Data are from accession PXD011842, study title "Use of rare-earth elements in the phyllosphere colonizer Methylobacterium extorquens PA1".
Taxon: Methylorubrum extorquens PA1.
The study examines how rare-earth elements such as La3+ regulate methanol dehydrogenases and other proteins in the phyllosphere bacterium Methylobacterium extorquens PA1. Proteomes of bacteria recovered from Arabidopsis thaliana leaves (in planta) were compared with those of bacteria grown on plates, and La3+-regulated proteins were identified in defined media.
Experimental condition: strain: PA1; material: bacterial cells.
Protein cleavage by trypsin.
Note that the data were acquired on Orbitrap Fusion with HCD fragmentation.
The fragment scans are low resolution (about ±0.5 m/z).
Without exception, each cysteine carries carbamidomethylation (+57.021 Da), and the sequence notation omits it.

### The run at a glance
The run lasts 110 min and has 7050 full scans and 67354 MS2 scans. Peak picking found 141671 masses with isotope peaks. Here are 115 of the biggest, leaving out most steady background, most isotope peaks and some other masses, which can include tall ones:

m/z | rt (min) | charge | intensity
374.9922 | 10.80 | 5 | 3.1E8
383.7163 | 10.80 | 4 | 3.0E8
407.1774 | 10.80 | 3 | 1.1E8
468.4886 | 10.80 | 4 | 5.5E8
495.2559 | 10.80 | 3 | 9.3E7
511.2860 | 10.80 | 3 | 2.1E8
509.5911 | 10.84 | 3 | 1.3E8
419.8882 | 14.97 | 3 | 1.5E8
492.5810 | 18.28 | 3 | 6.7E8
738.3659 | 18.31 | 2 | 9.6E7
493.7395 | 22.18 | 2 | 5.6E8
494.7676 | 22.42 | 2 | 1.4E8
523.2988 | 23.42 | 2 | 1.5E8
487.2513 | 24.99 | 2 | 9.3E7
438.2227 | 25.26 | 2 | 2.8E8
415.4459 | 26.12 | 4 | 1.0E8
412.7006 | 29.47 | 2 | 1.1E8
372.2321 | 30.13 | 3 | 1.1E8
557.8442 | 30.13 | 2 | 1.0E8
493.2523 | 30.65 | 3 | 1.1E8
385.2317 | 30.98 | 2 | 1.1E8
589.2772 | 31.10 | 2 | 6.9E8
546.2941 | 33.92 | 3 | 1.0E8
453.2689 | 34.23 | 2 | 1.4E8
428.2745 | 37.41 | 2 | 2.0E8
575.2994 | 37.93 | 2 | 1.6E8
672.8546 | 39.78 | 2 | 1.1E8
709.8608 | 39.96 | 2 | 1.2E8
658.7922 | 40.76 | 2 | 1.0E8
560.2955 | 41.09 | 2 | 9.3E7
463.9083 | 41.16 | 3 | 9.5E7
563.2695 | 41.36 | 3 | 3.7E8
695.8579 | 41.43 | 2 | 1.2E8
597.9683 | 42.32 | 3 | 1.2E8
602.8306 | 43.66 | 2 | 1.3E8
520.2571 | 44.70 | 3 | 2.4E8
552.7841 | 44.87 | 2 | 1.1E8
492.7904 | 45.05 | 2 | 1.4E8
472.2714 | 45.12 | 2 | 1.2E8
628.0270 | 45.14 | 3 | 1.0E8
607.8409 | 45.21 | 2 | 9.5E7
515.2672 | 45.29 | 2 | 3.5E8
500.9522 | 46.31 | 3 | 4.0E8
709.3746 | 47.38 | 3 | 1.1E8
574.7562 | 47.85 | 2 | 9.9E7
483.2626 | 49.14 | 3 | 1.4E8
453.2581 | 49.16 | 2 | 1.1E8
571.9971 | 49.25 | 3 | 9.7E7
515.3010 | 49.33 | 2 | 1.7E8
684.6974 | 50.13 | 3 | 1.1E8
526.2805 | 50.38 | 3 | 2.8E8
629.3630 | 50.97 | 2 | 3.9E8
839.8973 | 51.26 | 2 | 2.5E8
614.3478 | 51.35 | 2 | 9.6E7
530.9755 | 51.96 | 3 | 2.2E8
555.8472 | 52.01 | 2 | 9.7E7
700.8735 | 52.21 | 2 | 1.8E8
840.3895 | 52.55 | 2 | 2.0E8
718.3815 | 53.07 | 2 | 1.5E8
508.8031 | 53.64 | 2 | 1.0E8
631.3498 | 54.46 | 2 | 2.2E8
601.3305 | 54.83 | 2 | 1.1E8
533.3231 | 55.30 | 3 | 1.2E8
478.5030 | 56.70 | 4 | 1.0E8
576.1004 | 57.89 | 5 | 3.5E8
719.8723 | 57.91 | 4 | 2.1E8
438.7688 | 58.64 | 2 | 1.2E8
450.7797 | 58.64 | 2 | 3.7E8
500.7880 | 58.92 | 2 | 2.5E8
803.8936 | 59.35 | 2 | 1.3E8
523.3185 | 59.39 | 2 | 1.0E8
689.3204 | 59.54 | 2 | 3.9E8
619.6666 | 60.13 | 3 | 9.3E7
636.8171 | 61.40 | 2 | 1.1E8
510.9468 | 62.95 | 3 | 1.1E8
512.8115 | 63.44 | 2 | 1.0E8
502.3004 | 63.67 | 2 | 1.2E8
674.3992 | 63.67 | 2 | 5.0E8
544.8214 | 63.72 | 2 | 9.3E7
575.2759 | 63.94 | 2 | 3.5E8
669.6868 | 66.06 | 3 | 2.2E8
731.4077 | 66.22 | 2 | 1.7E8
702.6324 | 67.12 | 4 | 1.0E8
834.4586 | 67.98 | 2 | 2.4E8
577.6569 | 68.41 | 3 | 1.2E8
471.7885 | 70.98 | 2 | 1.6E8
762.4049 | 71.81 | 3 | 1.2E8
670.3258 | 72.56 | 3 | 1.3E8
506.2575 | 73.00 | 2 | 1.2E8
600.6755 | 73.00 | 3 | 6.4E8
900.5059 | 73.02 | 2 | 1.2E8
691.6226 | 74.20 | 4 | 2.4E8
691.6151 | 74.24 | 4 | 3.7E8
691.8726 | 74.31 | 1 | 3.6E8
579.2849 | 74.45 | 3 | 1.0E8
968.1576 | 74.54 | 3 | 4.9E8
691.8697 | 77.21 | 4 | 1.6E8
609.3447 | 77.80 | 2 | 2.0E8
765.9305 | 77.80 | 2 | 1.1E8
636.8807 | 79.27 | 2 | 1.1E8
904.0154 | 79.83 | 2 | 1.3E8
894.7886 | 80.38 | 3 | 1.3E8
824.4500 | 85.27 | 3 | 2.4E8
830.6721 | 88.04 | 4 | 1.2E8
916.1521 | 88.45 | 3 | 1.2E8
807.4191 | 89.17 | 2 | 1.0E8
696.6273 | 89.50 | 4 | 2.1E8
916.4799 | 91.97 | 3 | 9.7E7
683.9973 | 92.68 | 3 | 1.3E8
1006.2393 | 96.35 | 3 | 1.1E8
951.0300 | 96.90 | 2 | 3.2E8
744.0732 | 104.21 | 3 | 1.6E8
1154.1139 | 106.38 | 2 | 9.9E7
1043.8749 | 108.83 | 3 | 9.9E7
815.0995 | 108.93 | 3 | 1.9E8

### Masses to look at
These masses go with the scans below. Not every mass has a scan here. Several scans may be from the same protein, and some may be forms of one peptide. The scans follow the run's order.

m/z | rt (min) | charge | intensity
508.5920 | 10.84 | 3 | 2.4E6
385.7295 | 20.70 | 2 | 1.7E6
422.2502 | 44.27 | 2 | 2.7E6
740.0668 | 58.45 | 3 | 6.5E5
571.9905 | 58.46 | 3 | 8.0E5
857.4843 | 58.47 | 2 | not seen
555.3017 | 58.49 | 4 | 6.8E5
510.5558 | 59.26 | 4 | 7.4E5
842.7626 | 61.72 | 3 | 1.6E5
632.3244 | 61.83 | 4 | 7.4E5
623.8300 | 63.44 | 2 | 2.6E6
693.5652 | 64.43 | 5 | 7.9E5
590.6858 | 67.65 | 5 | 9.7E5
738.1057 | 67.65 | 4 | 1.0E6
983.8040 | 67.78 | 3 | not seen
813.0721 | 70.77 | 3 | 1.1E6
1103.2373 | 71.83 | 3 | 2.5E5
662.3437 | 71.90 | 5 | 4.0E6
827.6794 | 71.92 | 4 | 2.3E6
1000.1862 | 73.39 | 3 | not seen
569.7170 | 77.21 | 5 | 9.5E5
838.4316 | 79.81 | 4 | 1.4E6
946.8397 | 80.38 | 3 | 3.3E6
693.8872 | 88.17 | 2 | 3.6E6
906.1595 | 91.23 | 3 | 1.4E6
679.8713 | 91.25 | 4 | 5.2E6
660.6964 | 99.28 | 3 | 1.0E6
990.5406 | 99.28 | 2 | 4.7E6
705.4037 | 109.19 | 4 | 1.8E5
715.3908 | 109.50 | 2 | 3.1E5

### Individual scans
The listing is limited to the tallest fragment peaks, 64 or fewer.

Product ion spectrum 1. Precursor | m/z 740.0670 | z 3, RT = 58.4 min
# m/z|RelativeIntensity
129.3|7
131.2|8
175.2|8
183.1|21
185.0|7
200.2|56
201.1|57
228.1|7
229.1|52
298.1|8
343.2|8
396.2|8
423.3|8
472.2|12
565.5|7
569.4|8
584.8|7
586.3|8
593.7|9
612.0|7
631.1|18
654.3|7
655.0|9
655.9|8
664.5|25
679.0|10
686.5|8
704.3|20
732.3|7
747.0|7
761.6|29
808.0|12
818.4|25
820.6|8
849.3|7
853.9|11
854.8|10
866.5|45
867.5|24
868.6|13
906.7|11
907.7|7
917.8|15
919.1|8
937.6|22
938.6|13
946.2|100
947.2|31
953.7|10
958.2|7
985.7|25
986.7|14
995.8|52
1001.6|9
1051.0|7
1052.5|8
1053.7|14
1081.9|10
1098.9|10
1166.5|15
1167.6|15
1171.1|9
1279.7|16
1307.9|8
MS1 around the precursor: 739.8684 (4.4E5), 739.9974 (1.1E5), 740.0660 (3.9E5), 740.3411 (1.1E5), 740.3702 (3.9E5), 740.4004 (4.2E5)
Matched peaks: 175.2 y1, 704.3 y6, 985.7 y9, 1307.9 y12, 654.3 y12++, 761.6 y14++, 818.4 y15++, 853.9 y16++, 569.4 y16+++, 917.8 y18++, 946.2 y19++, 631.1 y19+++, 995.8 y20++, 1052.5 y21++, 229.1 b2, 228.1 y2-H2O, 686.5 y6-H2O, 201.1 a2, 986.7 y9 13C
Peptide call: DLVGGAAIDVHGKPLADETLAR
Chance of being right: 99%
Alternative assignments: none found
Protein: 3-isopropylmalate dehydrogenase (leuB, A0AAX3WA53, Methylorubrum extorquens)

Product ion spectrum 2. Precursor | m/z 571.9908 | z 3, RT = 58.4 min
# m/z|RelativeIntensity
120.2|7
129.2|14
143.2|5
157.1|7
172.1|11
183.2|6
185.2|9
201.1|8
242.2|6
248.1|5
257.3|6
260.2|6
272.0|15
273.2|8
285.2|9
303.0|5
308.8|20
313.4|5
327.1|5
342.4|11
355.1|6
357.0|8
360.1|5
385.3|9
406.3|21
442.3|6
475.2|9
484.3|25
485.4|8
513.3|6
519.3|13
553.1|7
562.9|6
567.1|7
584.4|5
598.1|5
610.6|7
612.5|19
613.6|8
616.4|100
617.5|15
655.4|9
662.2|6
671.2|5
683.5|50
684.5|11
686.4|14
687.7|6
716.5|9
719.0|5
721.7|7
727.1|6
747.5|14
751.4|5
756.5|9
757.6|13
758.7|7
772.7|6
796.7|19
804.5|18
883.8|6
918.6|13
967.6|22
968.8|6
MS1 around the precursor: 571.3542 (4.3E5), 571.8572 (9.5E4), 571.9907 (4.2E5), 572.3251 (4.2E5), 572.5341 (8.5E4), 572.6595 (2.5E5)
Matched peaks: 406.3 y4, 519.3 y5, 616.4 y6, 308.8 y6++, 747.5 y7, 804.5 y8, 918.6 y9, 513.3 b5, 257.3 b5++, 612.5 b6, 683.5 b7, 342.4 b7++, 796.7 b8, 967.6 b10, 484.3 b10++, 129.2 y1-H2O, 613.6 b6 13C, 617.5 y6 13C, 684.5 b7 13C, 968.8 b10 13C
Peptide call: KGDVIVAINGMPIASTK
Chance of being right: 99%
Alternative assignments: none found
Protein: DegQ family serine endoprotease (KEC54_12565, A0A1P8QUM7, Methylorubrum extorquens)

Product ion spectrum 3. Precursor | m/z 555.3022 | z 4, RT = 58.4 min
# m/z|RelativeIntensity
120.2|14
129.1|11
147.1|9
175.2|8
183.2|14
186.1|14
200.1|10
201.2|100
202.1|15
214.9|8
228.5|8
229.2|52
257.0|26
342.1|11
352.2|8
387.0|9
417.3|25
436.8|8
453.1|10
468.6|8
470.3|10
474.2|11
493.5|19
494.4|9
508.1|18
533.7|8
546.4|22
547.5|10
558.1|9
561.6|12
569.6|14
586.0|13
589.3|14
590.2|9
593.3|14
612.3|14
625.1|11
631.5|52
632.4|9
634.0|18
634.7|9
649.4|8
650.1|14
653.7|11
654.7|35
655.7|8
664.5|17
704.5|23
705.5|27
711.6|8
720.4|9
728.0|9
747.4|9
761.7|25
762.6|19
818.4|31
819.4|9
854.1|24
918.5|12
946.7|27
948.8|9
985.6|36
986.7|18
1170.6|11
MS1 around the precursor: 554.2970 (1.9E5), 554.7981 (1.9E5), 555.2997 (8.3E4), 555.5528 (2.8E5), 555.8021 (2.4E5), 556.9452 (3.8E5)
Same neutral mass as scan 1, at another charge and at about the same time. Shared peaks include that scan's b2, y1, y6, y9, y12++, y14++, y15++ and y16+++.
Matched peaks: 175.2 y1, 589.3 y5, 704.5 y6, 985.6 y9, 493.5 y9++, 1170.6 y11, 586.0 y11++, 654.7 y12++, 436.8 y12+++, 761.7 y14++, 818.4 y15++, 569.6 y16+++, 593.3 y17+++, 612.3 y18+++, 229.2 b2, 201.2 a2, 986.7 y9 13C
Peptide call: DLVGGAAIDVHGKPLADETLAR
Chance of being right: 99%
Alternative assignments: none found
Protein: 3-isopropylmalate dehydrogenase (leuB, A0AAX3WA53, Methylorubrum extorquens)

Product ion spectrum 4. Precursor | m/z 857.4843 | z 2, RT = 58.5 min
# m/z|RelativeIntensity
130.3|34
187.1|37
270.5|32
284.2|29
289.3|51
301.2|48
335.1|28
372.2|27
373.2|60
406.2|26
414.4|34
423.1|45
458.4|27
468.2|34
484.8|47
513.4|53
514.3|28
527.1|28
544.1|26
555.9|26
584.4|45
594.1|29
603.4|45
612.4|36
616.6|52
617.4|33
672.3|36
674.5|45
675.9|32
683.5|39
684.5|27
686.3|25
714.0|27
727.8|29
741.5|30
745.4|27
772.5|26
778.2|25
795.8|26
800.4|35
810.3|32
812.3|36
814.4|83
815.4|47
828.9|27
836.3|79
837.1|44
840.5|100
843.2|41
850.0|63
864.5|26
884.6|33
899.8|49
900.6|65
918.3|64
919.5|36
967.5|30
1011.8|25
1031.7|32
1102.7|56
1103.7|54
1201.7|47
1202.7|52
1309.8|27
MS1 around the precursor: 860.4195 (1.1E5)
The same neutral mass as scan 2, in a different charge state and at about the same time. The peaks in common include that scan's b5, b6, b7, b10, y4, y6 and y9.
Matched peaks: 335.1 y3, 406.2 y4, 616.6 y6, 918.3 y9, 1031.7 y10, 1102.7 y11, 1201.7 y12, 301.2 b3, 513.4 b5, 612.4 b6, 683.5 b7, 967.5 b10, 284.2 b3-NH3, 372.2 a4, 919.5 y9 13C
Peptide call: KGDVIVAINGMPIASTK
Chance of being right: 99%
Alternative assignments: none found
Protein: DegQ family serine endoprotease (KEC54_12565, A0A1P8QUM7, Methylorubrum extorquens)

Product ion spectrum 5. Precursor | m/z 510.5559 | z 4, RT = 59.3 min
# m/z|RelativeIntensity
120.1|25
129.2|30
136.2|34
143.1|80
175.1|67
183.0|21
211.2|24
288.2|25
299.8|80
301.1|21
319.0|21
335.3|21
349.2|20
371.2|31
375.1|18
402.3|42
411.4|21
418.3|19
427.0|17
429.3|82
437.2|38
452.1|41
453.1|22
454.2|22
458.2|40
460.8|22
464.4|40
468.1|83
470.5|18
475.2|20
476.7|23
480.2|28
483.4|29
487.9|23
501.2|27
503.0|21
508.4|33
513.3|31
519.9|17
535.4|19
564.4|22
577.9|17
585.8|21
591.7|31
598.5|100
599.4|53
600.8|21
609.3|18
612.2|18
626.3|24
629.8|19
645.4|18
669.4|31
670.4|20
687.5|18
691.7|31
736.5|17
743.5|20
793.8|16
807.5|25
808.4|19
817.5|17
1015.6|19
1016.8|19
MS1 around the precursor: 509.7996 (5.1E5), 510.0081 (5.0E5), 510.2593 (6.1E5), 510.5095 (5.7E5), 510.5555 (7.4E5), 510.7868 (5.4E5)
Matched peaks: 175.1 y1, 402.3 y3, 501.2 y4, 598.5 y5, 299.8 y5++, 669.4 y6, 335.3 y6++, 629.8 y11++, 591.7 y16+++, 468.1 b5, 612.2 b12++, 143.1 a2, 120.1 immonium F
Peptide call: AVPLSKGEIQLSFAPVVKR
Chance of being right: 99%
Alternative assignments: none found
Protein: DegQ family serine endoprotease (KEC54_12565, A0A1P8QUM7, Methylorubrum extorquens)

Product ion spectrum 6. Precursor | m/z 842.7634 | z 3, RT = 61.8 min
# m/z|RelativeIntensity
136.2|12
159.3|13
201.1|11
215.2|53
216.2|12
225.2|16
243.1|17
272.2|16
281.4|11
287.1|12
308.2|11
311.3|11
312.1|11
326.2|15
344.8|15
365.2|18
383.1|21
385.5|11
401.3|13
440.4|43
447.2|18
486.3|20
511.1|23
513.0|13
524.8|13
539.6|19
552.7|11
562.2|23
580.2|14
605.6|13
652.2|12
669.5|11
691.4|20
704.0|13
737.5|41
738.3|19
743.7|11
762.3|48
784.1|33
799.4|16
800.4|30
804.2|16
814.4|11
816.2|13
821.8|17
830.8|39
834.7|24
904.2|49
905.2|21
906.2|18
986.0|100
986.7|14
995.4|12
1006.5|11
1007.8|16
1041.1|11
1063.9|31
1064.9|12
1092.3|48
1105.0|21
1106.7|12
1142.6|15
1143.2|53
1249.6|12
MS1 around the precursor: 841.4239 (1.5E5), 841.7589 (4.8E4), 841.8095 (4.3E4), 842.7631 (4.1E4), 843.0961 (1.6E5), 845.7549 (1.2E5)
Matched peaks: 447.2 y4, 562.2 y5, 691.4 y6, 804.2 y7, 1006.5 y9, 737.5 y13++, 830.8 y15++, 904.2 y16++, 986.0 y17++, 1063.9 y19++, 1092.3 y20++, 1142.6 y21++, 762.3 y21+++, 243.1 b2, 401.3 b4, 225.2 b2-H2O, 326.2 b3-H2O, 383.1 b4-H2O, 215.2 a2, 136.2 immonium Y
Peptide call: ELTGGVYFGEPKEITTLEDGSKR
Chance of being right: 99%
Alternative assignments: none found
Protein: 3-isopropylmalate dehydrogenase (leuB, A0AAX3WA53, Methylorubrum extorquens)

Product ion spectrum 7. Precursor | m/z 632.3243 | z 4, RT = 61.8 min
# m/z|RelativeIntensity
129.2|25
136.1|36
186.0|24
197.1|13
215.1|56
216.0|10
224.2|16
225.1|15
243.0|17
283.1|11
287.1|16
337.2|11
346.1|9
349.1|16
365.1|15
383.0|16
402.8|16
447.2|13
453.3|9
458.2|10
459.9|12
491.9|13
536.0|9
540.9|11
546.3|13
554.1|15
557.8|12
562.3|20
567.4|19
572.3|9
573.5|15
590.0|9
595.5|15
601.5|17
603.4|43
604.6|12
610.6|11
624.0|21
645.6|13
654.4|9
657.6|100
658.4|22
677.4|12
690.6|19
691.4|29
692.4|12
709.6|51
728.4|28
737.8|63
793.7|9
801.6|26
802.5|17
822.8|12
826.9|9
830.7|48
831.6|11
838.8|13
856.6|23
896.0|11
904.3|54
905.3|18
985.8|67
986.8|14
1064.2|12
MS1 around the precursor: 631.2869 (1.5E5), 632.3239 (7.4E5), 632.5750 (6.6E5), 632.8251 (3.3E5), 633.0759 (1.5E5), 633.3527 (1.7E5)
Same neutral mass as scan 6, in a different charge state and at about the same time. Shared peaks include that scan's b2, y4, y5, y6, y13++, y15++, y16++ and y17++.
Matched peaks: 447.2 y4, 224.2 y4++, 562.3 y5, 691.4 y6, 402.8 y7++, 453.3 y8++, 737.8 y13++, 830.7 y15++, 554.1 y15+++, 904.3 y16++, 603.4 y16+++, 985.8 y17++, 657.6 y17+++, 690.6 y18+++, 709.6 y19+++, 243.0 b2, 458.2 b5, 215.1 a2, 136.1 immonium Y, 692.4 y6 13C
Peptide call: ELTGGVYFGEPKEITTLEDGSKR
Chance of being right: 99%
Alternative assignments: none found
Protein: 3-isopropylmalate dehydrogenase (leuB, A0AAX3WA53, Methylorubrum extorquens)

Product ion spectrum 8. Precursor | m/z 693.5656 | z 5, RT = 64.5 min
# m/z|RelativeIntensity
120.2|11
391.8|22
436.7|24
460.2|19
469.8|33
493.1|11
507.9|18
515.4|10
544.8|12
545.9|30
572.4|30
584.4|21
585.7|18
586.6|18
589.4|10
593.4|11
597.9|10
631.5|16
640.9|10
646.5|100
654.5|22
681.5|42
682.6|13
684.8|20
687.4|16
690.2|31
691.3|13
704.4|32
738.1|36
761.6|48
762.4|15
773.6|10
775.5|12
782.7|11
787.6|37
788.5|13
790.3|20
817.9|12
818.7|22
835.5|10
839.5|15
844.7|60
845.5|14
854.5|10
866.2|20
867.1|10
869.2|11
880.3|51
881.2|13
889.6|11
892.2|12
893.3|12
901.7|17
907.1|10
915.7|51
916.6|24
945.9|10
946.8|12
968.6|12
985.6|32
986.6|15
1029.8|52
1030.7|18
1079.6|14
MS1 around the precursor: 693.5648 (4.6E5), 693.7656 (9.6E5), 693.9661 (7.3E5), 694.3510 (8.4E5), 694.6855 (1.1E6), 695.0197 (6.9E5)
Against scan 3, this peptide measures about 1245.61 Da heavier. Shared peaks include scan 3's y5, y6, y9, y12++, y14++ and y17+++.
Matched peaks: 460.2 y4, 589.4 y5, 704.4 y6, 775.5 y7, 985.6 y9, 654.5 y12++, 761.6 y14++, 593.4 y17+++, 869.2 y25+++, 584.4 b6, 545.9 b10++, 681.5 b12++, 738.1 b13++, 787.6 b14++, 844.7 b16++, 880.3 b17++, 915.7 b18++, 1029.8 b20++, 572.4 y5-NH3, 968.6 y9-NH3, 835.5 b16-H2O++ or y24+++, 690.2 precursor-H2O^5, 120.2 immonium F, 986.6 y9 13C
Peptide call: RAGLADFETERDLVGGAAIDVHGKPLADETLAR
Chance of being right: 99%
Alternative assignments: none found
Protein: 3-isopropylmalate dehydrogenase (leuB, A0AAX3WA53, Methylorubrum extorquens)

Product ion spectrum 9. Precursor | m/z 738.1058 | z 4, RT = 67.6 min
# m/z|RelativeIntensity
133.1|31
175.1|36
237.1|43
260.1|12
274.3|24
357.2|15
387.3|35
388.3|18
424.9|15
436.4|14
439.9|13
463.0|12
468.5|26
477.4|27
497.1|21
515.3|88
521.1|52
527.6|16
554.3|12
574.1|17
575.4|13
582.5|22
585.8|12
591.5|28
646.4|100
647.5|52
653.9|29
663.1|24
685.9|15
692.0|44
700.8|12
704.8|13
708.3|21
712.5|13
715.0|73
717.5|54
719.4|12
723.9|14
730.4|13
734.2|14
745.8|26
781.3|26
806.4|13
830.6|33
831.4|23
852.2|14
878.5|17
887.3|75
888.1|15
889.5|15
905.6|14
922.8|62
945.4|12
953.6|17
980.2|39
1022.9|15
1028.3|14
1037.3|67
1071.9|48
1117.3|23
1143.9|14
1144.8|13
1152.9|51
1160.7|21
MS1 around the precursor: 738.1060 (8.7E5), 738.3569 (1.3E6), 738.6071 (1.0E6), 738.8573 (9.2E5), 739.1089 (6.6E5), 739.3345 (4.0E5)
Matched peaks: 175.1 y1, 274.3 y2, 387.3 y3, 515.3 y4, 646.4 y5, 717.5 y6, 237.1 b2, 953.6 b8, 477.4 b8++, 591.5 b10++, 712.5 b12++, 781.3 b13++, 521.1 b13+++, 830.6 b14++, 887.3 b15++, 922.8 b16++, 980.2 b17++, 653.9 b17+++, 1037.3 b18++, 692.0 b18+++, 1117.3 b19++, 1152.9 b20++, 719.4 b6-H2O, 806.4 b7-H2O, 647.5 y5 13C
Peptide call: VHAEHYSEVELEHVLADNCAMQLVR
Chance of being right: 99%
Alternative assignments: none found
Protein: a variant or close relative of 3-isopropylmalate dehydrogenase (leuB, A0AAX3WA53, Methylorubrum extorquens)

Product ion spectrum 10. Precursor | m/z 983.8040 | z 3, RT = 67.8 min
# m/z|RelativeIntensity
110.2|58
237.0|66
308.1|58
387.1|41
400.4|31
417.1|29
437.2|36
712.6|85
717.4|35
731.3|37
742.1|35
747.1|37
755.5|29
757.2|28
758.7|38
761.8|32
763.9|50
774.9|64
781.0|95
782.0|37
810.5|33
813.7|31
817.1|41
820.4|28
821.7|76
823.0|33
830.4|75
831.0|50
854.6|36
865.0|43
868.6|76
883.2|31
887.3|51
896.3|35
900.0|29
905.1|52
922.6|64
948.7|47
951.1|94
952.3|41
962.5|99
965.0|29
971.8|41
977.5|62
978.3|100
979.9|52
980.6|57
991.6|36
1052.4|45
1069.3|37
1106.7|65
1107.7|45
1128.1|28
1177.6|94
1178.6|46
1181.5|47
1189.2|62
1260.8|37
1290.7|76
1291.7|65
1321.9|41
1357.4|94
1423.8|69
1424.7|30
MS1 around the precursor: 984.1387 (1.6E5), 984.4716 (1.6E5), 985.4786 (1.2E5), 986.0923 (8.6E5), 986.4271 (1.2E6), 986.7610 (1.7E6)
The same neutral mass as scan 9, at another charge and at about the same time. Shared peaks include scan 9's b2, b12++, b13++, b14++, b15++, b16++, b17++ and y6.
Matched peaks: 717.4 y6, 991.6 y8, 1106.7 y9, 1177.6 y10, 1290.7 y11, 763.9 y13++, 1321.9 y22++, 1357.4 y23++, 951.1 y24+++, 237.0 b2, 308.1 b3, 437.2 b4, 1052.4 b9, 1181.5 b10, 1423.8 b12, 712.6 b12++, 781.0 b13++, 830.4 b14++, 887.3 b15++, 922.6 b16++, 979.9 b17++, 110.2 immonium H, 1107.7 y9 13C, 1178.6 y10 13C, 1291.7 y11 13C, 1424.7 b12 13C
Peptide call: VHAEHYSEVELEHVLADNCAMQLVR
Chance of being right: 99%
Alternative assignments: none found
Protein: a variant or close relative of 3-isopropylmalate dehydrogenase (leuB, A0AAX3WA53, Methylorubrum extorquens)

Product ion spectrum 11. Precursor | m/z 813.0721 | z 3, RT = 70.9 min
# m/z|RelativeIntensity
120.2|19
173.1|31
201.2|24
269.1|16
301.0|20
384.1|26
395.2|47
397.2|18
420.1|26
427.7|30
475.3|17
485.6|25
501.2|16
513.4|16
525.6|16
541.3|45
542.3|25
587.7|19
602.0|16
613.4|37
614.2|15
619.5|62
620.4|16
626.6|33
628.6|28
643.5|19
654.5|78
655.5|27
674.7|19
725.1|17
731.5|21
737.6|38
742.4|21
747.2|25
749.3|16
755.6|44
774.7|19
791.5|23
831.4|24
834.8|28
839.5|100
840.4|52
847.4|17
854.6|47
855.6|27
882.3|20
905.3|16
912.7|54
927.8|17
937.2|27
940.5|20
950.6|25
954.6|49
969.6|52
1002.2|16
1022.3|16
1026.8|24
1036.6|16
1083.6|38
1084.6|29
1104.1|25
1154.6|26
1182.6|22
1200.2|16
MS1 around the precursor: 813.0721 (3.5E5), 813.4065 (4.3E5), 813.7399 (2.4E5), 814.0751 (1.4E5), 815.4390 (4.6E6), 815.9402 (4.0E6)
Matched peaks: 395.2 y3, 613.4 y5, 839.5 y7, 954.6 y8, 1083.6 y9, 1182.6 y10, 541.3 b5, 654.5 b6, 755.6 b7, 854.6 b8, 969.6 b9, 485.6 b9++, 1154.6 b11, 628.6 b12++, 1022.3 b19++, 619.5 b12-H2O++, 513.4 a5, 742.4 y6 or b14++, 120.2 immonium F, 614.2 y5 13C, 655.5 b6 13C, 840.4 y7 13C, 855.6 b8 13C, 1084.6 y9 13C
Peptide call: RGDVILTVDGQTVEDPEAFGYR
Chance of being right: 99%
Alternative assignments: none found
Protein: DegQ family serine endoprotease (KEC54_12565, A0A1P8QUM7, Methylorubrum extorquens)

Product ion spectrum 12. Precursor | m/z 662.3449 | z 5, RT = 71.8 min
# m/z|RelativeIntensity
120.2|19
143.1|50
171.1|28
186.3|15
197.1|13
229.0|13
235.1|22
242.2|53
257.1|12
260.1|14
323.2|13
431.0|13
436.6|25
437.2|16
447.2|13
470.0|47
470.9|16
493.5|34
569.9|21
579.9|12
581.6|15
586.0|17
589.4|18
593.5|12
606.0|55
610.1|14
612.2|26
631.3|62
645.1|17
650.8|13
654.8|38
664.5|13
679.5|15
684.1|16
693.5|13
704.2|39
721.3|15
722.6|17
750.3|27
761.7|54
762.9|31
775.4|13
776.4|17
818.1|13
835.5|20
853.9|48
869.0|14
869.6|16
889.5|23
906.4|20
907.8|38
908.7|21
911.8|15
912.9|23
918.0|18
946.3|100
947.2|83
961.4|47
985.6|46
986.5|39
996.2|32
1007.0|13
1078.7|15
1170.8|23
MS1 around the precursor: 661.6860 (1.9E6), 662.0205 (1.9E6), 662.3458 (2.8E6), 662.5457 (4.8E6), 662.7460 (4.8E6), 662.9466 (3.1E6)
Compared with scan 8, the neutral mass is about 156.10 Da lighter. The peaks in common include that scan's y5, y7, y9 and y14++.
Matched peaks: 589.4 y5, 775.4 y7, 985.6 y9, 493.5 y9++, 1170.8 y11, 586.0 y11++, 761.7 y14++, 818.1 y15++, 853.9 y16++, 918.0 y18++, 612.2 y18+++, 946.3 y19++, 631.3 y19+++, 242.2 b3, 704.2 y6 or b7, 869.0 y25+++ or b26+++, 120.2 immonium F
Peptide call: AGLADFETERDLVGGAAIDVHGKPLADETLAR
Chance of being right: 99%
Alternative assignments: none found
Protein: 3-isopropylmalate dehydrogenase (leuB, A0AAX3WA53, Methylorubrum extorquens)

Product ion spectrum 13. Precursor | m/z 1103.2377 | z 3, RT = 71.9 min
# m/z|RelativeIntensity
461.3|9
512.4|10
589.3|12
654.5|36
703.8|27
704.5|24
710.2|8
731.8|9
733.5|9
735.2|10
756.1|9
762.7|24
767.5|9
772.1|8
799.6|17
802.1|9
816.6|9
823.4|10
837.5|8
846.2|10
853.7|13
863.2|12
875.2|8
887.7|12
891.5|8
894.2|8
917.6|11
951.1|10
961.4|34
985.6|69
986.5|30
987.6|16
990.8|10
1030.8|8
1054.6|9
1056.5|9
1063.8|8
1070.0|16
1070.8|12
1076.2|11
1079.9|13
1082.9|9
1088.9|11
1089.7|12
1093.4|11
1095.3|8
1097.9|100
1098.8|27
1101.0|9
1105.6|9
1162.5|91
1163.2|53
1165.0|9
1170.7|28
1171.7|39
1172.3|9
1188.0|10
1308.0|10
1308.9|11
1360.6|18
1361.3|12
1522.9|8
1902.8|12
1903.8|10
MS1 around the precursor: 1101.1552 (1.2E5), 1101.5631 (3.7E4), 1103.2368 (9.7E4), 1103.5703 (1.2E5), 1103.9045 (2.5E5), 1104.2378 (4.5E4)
Same neutral mass as scan 12, in a different charge state and at about the same time. The peaks in common include that scan's y5, y9, y11, y16++ and y18++.
Matched peaks: 589.3 y5, 985.6 y9, 1170.7 y11, 1308.0 y12, 654.5 y12++, 853.7 y16++, 917.6 y18++, 1188.0 y23++, 1079.9 y31+++, 802.1 b16++, 837.5 b17++, 894.2 b18++, 1162.5 b23++, 1360.6 b27++, 1522.9 b30-H2O++, 704.5 y6 or b7, 986.5 y9 13C
Peptide call: AGLADFETERDLVGGAAIDVHGKPLADETLAR
Chance of being right: 90%
Alternative assignments: none found
Protein: 3-isopropylmalate dehydrogenase (leuB, A0AAX3WA53, Methylorubrum extorquens)

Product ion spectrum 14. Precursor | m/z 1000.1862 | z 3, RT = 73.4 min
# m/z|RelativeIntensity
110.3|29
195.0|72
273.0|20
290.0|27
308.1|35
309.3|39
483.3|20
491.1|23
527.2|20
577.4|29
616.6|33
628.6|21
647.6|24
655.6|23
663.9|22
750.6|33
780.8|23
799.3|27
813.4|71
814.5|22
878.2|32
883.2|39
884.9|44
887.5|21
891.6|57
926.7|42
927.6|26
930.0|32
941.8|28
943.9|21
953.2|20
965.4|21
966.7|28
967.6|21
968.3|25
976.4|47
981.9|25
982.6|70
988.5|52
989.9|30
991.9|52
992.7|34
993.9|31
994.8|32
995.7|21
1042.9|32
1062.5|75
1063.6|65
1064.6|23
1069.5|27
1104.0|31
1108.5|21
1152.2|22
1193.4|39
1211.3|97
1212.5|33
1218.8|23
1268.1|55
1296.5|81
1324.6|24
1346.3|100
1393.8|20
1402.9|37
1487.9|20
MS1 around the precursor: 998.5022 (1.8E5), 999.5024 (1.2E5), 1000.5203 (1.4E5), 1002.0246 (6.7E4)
Matched peaks: 750.6 y15++, 930.0 y19++, 1211.3 y24++, 1268.1 y25++, 1296.5 y26++, 195.0 b2, 308.1 b3, 577.4 b6, 976.4 b10, 941.8 b29+++, 290.0 b3-H2O, 966.7 b20-H2O++, 1104.0 y22++ or b23-H2O++, 110.3 immonium H
Peptide call: GHLVGINTAIYSQSGGSHGIGFAIPASMVR as its M+1 isotope
Chance of being right: 75%
Alternative assignments: none found
Protein: DegQ family serine endoprotease (KEC54_12565, A0A1P8QUM7, Methylorubrum extorquens), if the peptide is right

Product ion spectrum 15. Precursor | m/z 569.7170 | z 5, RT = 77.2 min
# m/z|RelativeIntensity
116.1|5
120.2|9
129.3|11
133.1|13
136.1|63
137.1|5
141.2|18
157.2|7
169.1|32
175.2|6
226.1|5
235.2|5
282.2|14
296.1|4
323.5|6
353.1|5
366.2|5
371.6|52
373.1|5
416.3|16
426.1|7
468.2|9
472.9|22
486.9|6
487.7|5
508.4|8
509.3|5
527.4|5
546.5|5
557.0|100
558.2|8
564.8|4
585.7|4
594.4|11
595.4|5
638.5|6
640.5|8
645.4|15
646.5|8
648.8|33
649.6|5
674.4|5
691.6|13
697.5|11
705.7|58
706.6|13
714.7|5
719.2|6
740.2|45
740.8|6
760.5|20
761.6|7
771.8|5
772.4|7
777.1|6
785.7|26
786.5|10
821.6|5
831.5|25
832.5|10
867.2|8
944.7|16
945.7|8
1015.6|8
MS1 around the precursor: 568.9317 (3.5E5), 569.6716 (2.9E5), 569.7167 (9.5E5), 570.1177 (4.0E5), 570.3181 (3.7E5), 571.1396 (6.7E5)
Matched peaks: 175.2 y1, 416.3 y3, 645.4 y6, 760.5 y7, 831.5 y8, 944.7 y9, 472.9 y9++, 1015.6 y10, 508.4 y10++, 557.0 y11++, 638.5 y12++, 527.4 b5, 674.4 b6, 486.9 b9++, 564.8 b10++, 648.8 b12++, 705.7 b13++, 785.7 b14++, 157.2 y1-H2O, 226.1 b2-H2O, 120.2 immonium F, 136.1 immonium Y, 646.5 y6 13C, 761.6 y7 13C, 832.5 y8 13C, 945.7 y9 13C
Peptide call: KDLGLFANLRPAICYPALADASALKR
Chance of being right: 99%
Alternative assignments: none found
Protein: 3-isopropylmalate dehydrogenase (leuB, A0AAX3WA53, Methylorubrum extorquens)

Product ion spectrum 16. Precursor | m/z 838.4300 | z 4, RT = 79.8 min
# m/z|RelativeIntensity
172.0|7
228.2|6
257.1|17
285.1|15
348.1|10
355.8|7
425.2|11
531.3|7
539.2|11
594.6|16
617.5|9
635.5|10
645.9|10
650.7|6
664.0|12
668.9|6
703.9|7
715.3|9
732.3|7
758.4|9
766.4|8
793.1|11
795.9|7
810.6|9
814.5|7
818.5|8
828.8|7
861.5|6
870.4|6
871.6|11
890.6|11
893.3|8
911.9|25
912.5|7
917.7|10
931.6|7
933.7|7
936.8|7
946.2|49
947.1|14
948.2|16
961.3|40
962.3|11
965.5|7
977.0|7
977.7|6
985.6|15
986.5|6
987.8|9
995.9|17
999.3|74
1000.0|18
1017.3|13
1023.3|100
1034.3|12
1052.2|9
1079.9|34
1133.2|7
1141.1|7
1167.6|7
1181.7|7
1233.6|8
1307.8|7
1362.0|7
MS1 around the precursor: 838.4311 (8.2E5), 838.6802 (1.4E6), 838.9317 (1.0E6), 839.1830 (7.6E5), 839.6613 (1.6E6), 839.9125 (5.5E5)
Matched peaks: 985.6 y9, 1307.8 y12, 703.9 y13++, 917.7 y18++, 946.2 y19++, 995.9 y20++, 1052.2 y21++, 911.9 y26+++, 961.3 y27+++, 999.3 y28+++, 1079.9 y31+++, 172.0 b2, 285.1 b3, 228.2 y2-H2O, 758.4 y7-NH3, 870.4 y8-H2O, 814.5 b16-H2O++, 257.1 a3, 986.5 y9 13C
Peptide call: (+43.01)-AGLADFETERDLVGGAAIDVHGKPLADETLAR
Chance of being right: 35%
Alternative assignments: none found
Protein: 3-isopropylmalate dehydrogenase (leuB, A0AAX3WA53, Methylorubrum extorquens), if the peptide is right

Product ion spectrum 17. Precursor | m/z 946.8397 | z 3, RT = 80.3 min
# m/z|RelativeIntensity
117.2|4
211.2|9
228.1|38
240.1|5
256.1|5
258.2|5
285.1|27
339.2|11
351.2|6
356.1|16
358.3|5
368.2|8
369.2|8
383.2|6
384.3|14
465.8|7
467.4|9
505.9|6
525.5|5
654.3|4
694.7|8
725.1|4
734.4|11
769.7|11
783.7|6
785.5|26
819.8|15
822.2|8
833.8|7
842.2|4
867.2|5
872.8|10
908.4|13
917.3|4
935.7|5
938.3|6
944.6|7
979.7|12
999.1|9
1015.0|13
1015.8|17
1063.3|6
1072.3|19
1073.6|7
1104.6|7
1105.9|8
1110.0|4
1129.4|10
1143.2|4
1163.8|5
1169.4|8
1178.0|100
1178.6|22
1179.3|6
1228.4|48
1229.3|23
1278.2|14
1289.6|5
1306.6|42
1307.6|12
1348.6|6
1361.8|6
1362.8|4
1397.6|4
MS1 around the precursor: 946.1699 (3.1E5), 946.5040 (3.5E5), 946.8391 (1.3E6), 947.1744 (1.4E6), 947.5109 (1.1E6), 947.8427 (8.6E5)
Matched peaks: 734.4 y7, 1104.6 y11, 822.2 y16++, 979.7 y19++, 1015.0 y20++, 1178.0 y23++, 785.5 y23+++, 1228.4 y24++, 1306.6 y26++, 228.1 b2, 285.1 b3, 384.3 b4, 819.8 b16++, 211.2 b2-NH3, 467.4 b5-H2O, 1178.6 b12-H2O, 1129.4 y22++ or b23-H2O++
Peptide call: VQGVTPDIAESVGLDRPTGVLVASMQAK
Chance of being right: 90%
Alternative assignments: none found
Protein: DegQ family serine endoprotease (KEC54_12565, A0A1P8QUM7, Methylorubrum extorquens)

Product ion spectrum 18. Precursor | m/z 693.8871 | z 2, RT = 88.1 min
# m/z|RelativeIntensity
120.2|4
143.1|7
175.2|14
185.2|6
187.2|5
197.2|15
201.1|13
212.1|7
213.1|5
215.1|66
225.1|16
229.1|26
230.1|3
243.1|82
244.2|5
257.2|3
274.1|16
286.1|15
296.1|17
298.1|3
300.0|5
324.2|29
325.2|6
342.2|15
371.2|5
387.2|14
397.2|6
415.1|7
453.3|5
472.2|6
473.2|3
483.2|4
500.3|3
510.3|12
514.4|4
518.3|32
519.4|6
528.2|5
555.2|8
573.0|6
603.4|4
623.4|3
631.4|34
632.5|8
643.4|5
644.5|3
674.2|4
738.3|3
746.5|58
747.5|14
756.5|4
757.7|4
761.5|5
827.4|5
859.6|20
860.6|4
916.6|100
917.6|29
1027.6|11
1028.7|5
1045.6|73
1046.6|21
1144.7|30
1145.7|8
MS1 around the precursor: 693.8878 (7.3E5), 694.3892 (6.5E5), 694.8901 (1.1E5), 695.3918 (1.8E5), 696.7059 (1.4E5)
Matched peaks: 175.2 y1, 274.1 y2, 387.2 y3, 518.3 y4, 631.4 y5, 746.5 y6, 859.6 y7, 916.6 y8, 1045.6 y9, 1144.7 y10, 573.0 y10++, 243.1 b2, 342.2 b3, 528.2 b5, 756.5 b7, 257.2 y2-NH3, 1027.6 y9-H2O, 225.1 b2-H2O, 324.2 b3-H2O, 453.3 b4-H2O, 510.3 b5-H2O, 623.4 b6-H2O, 215.1 a2, 519.4 y4 13C, 632.5 y5 13C, 747.5 y6 13C, 860.6 y7 13C, 917.6 y8 13C, 1046.6 y9 13C, 1145.7 y10 13C
Peptide call: ELVEGLDIMIVR
Chance of being right: 99%
Alternative assignments: none found
Protein: 3-isopropylmalate dehydrogenase (leuB, A0AAX3WA53, Methylorubrum extorquens)

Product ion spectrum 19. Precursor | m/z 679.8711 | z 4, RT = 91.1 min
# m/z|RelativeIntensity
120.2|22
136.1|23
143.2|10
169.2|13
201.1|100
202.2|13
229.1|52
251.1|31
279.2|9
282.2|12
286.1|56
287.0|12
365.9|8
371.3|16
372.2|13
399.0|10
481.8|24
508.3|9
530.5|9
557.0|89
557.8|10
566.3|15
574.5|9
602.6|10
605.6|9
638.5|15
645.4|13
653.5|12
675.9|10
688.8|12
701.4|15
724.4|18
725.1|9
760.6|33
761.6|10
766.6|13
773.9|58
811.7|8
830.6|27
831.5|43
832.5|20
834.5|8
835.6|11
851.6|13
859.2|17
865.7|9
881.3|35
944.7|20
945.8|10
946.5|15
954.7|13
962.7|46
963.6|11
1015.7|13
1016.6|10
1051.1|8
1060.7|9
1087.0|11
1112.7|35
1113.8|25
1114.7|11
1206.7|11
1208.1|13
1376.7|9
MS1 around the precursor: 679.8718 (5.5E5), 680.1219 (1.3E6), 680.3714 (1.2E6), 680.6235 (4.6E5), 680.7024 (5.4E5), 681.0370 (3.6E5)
Against scan 15, this peptide measures about 128.09 Da lighter. The peaks in common include that scan's y6, y7, y8, y9, y10, y10++, y11++ and y12++.
Matched peaks: 574.5 y5, 645.4 y6, 760.6 y7, 831.5 y8, 944.7 y9, 1015.7 y10, 508.3 y10++, 1112.7 y11, 557.0 y11++, 638.5 y12++, 859.2 y16++, 773.9 y21+++, 229.1 b2, 286.1 b3, 851.6 b15++, 201.1 a2, 371.3 a4, 120.2 immonium F, 136.1 immonium Y, 761.6 y7 13C, 832.5 y8 13C, 945.8 y9 13C, 1016.6 y10 13C, 1113.8 y11 13C
Peptide call: DLGLFANLRPAICYPALADASALKR
Chance of being right: 99%
Alternative assignments: none found
Protein: 3-isopropylmalate dehydrogenase (leuB, A0AAX3WA53, Methylorubrum extorquens)

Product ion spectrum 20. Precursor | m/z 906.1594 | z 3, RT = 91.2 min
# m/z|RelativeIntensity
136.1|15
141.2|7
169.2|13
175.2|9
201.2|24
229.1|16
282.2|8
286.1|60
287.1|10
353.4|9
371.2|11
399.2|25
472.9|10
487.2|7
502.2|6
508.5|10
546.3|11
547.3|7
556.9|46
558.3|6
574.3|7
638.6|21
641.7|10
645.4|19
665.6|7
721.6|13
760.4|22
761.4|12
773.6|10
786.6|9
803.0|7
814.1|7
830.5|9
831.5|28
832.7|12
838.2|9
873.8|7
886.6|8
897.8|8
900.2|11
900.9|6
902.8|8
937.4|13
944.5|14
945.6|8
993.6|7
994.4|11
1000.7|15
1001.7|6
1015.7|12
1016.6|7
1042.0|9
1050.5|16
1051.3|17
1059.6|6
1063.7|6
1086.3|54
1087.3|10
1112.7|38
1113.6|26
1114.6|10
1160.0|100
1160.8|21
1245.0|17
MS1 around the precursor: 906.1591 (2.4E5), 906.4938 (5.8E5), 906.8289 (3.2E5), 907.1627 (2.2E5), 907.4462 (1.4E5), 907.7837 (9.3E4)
The same neutral mass as scan 19, in a different charge state and at about the same time. Recurring here: that scan's y8, y9, y10, y10++, y11, y11++, y12++ and y21+++.
Matched peaks: 175.2 y1, 487.2 y4, 574.3 y5, 645.4 y6, 760.4 y7, 831.5 y8, 944.5 y9, 472.9 y9++, 1015.7 y10, 508.5 y10++, 1112.7 y11, 556.9 y11++, 638.6 y12++, 937.4 y17++, 993.6 y18++, 1050.5 y19++, 1086.3 y20++, 1160.0 y21++, 773.6 y21+++, 1245.0 y23++, 830.5 y23+++, 229.1 b2, 286.1 b3, 399.2 b4, 546.3 b5, 1000.7 b9, 641.7 b12++, 721.6 b13++, 803.0 b14++, 900.2 precursor-H2O+++, 136.1 immonium Y, 761.4 y7 13C, 945.6 y9 13C, 1001.7 b9 13C, 1016.6 y10 13C, 1113.6 y11 13C
Peptide call: DLGLFANLRPAICYPALADASALKR
Chance of being right: 99%
Alternative assignments: none found
Protein: 3-isopropylmalate dehydrogenase (leuB, A0AAX3WA53, Methylorubrum extorquens)

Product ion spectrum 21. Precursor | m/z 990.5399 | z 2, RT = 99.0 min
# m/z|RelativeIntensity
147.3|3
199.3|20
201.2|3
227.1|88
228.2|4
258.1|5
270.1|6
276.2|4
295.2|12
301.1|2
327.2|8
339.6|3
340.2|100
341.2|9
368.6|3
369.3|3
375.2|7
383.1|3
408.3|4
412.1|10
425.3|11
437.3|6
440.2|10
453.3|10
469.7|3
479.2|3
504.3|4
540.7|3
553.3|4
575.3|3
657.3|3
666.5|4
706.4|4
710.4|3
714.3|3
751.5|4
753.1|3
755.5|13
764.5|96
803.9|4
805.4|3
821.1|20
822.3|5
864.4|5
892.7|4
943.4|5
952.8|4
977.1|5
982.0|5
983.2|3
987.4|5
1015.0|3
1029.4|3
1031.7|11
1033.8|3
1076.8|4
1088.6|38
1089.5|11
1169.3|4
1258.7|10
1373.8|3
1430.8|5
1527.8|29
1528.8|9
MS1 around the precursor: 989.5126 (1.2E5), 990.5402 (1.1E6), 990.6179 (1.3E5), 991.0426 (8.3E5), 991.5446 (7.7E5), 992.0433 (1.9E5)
Matched peaks: 147.3 y1, 276.2 y2, 375.2 y3, 504.3 y4, 575.3 y5, 706.4 y6, 805.4 y7, 1031.7 y9, 1088.6 y10, 1258.7 y12, 1373.8 y13, 1430.8 y14, 1527.8 y15, 764.5 y15++, 821.1 y16++, 227.1 b2, 340.2 b3, 453.3 b4, 892.7 b9, 258.1 y2-H2O, 755.5 y15-H2O++, 199.3 a2, 425.3 a4, 751.5 a8, 1089.5 y10 13C, 1528.8 y15 13C
Peptide call: LLLLPGDGIGPEVMAEVEK
Chance of being right: 99%
Alternative assignments: none found
Protein: 3-isopropylmalate dehydrogenase (leuB, A0AAX3WA53, Methylorubrum extorquens)

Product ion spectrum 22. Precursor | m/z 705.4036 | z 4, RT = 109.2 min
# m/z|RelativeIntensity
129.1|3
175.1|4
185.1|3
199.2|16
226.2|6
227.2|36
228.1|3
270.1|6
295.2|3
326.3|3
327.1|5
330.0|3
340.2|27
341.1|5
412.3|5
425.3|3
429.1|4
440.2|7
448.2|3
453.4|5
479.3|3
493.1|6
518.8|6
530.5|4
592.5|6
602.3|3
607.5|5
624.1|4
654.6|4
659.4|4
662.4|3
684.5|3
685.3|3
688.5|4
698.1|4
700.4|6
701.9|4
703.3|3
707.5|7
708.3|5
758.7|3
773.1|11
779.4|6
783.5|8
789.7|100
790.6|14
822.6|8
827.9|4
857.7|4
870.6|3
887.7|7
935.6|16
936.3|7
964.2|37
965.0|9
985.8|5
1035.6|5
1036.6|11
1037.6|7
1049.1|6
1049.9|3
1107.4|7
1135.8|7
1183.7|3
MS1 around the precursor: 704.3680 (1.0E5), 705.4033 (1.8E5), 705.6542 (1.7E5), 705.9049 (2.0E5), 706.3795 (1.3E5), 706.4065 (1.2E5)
Relative to scan 21, the neutral mass is about 838.52 Da heavier. Shared peaks include that scan's b2, b3 and b4. Shifted by that mass, divided by the ion's charge: that scan's y15++ to 1183.7 (y22++ here).
Matched peaks: 175.1 y1, 602.3 y4, 659.4 y5, 773.1 y13++, 822.6 y14++, 935.6 y16++, 964.2 y17++, 1049.1 y19++, 1183.7 y22++, 789.7 y22+++, 227.2 b2, 340.2 b3, 453.4 b4, 779.4 b8, 703.3 b14++, 199.2 a2
Peptide call: LLLLPGDGIGPEVMAEVEKVVGWLKR
Chance of being right: 99%
Alternative assignments: none found
Protein: 3-isopropylmalate dehydrogenase (leuB, A0AAX3WA53, Methylorubrum extorquens)

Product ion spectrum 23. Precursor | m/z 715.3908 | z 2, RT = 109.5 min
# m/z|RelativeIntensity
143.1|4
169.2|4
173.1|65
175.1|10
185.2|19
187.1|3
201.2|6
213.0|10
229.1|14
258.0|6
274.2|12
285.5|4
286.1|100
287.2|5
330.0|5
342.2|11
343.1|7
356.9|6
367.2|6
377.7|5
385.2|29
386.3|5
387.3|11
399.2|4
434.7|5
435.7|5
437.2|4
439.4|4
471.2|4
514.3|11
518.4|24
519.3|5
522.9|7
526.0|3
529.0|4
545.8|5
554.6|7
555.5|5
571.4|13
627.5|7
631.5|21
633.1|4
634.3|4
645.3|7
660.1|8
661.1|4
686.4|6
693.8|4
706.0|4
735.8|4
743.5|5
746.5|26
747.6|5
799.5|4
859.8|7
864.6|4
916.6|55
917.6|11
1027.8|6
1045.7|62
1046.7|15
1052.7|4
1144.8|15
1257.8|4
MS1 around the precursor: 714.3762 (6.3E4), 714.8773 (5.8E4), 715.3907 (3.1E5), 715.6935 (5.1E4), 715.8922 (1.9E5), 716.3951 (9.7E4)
Relative to scan 18, this peptide measures about 43.01 Da heavier. Recurring here: that scan's y3, y4, y5, y6, y7, y8, y9 and y10. Shifted by that mass: scan 18's b2 to 286.1, b3 to 385.2, b5 to 571.4, b7 to 799.5.
Matched peaks: 175.1 y1, 274.2 y2, 387.3 y3, 518.4 y4, 631.5 y5, 746.5 y6, 859.8 y7, 916.6 y8, 1045.7 y9, 1144.8 y10, 1257.8 y11, 173.1 b1, 286.1 b2, 385.2 b3, 514.3 b4, 571.4 b5, 799.5 b7, 367.2 b3-H2O, 386.3 b3 13C, 519.3 y4 13C, 747.6 y6 13C, 917.6 y8 13C, 1046.7 y9 13C
Peptide call: (+43.01)-ELVEGLDIMIVR
Chance of being right: 90%
Alternative assignments: none found
Protein: 3-isopropylmalate dehydrogenase (leuB, A0AAX3WA53, Methylorubrum extorquens)

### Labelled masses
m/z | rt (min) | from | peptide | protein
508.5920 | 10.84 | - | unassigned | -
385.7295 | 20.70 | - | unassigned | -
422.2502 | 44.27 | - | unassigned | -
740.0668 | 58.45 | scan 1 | DLVGGAAIDVHGKPLADETLAR | leuB
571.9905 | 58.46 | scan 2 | KGDVIVAINGMPIASTK | DegQ family serine endoprotease (A0A1P8QUM7)
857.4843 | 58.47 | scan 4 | KGDVIVAINGMPIASTK | DegQ family serine endoprotease (A0A1P8QUM7)
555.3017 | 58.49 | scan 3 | DLVGGAAIDVHGKPLADETLAR | leuB
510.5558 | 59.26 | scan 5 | AVPLSKGEIQLSFAPVVKR | DegQ family serine endoprotease (A0A1P8QUM7)
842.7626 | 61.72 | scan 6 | ELTGGVYFGEPKEITTLEDGSKR | leuB
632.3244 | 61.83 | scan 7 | ELTGGVYFGEPKEITTLEDGSKR | leuB
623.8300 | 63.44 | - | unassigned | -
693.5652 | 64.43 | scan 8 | RAGLADFETERDLVGGAAIDVHGKPLADETLAR | leuB
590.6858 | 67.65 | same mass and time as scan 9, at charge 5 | VHAEHYSEVELEHVLADNCAMQLVR | a variant or close relative of leuB
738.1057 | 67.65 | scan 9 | VHAEHYSEVELEHVLADNCAMQLVR | a variant or close relative of leuB
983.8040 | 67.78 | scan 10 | VHAEHYSEVELEHVLADNCAMQLVR | a variant or close relative of leuB
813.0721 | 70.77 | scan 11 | RGDVILTVDGQTVEDPEAFGYR | DegQ family serine endoprotease (A0A1P8QUM7)
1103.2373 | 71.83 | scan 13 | AGLADFETERDLVGGAAIDVHGKPLADETLAR | leuB
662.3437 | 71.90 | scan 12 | AGLADFETERDLVGGAAIDVHGKPLADETLAR | leuB
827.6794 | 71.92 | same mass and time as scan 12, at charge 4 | AGLADFETERDLVGGAAIDVHGKPLADETLAR | leuB
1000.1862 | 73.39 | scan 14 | GHLVGINTAIYSQSGGSHGIGFAIPASMVR as its M+1 isotope (uncertain) | DegQ family serine endoprotease (A0A1P8QUM7), if the peptide is right
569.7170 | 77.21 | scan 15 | KDLGLFANLRPAICYPALADASALKR | leuB
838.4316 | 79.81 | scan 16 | (+43.01)-AGLADFETERDLVGGAAIDVHGKPLADETLAR (only a guess) | leuB, if the peptide is right
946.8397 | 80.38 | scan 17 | VQGVTPDIAESVGLDRPTGVLVASMQAK | DegQ family serine endoprotease (A0A1P8QUM7)
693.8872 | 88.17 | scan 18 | ELVEGLDIMIVR | leuB
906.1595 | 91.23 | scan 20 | DLGLFANLRPAICYPALADASALKR | leuB
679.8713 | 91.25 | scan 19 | DLGLFANLRPAICYPALADASALKR | leuB
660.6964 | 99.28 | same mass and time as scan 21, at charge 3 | LLLLPGDGIGPEVMAEVEK | leuB
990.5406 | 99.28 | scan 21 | LLLLPGDGIGPEVMAEVEK | leuB
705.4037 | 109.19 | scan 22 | LLLLPGDGIGPEVMAEVEKVVGWLKR | leuB
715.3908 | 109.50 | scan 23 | (+43.01)-ELVEGLDIMIVR | leuB

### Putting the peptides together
- Scans 1, 3, 6, 7, 8, 9, 10, 12, 13, 15, 18, 19, 20, 21, 22 and 23: 10 peptides of 3-isopropylmalate dehydrogenase (leuB, A0AAX3WA53, Methylorubrum extorquens) or of its close relatives. Scan 16 may belong here too.
- Scans 2, 4, 5, 11 and 17: 4 peptides of DegQ family serine endoprotease (KEC54_12565, A0A1P8QUM7, Methylorubrum extorquens). These scans cover residues 42-60, 294-321, 331-352 and 442-458 of its 488 residues. Scan 14 may belong here too.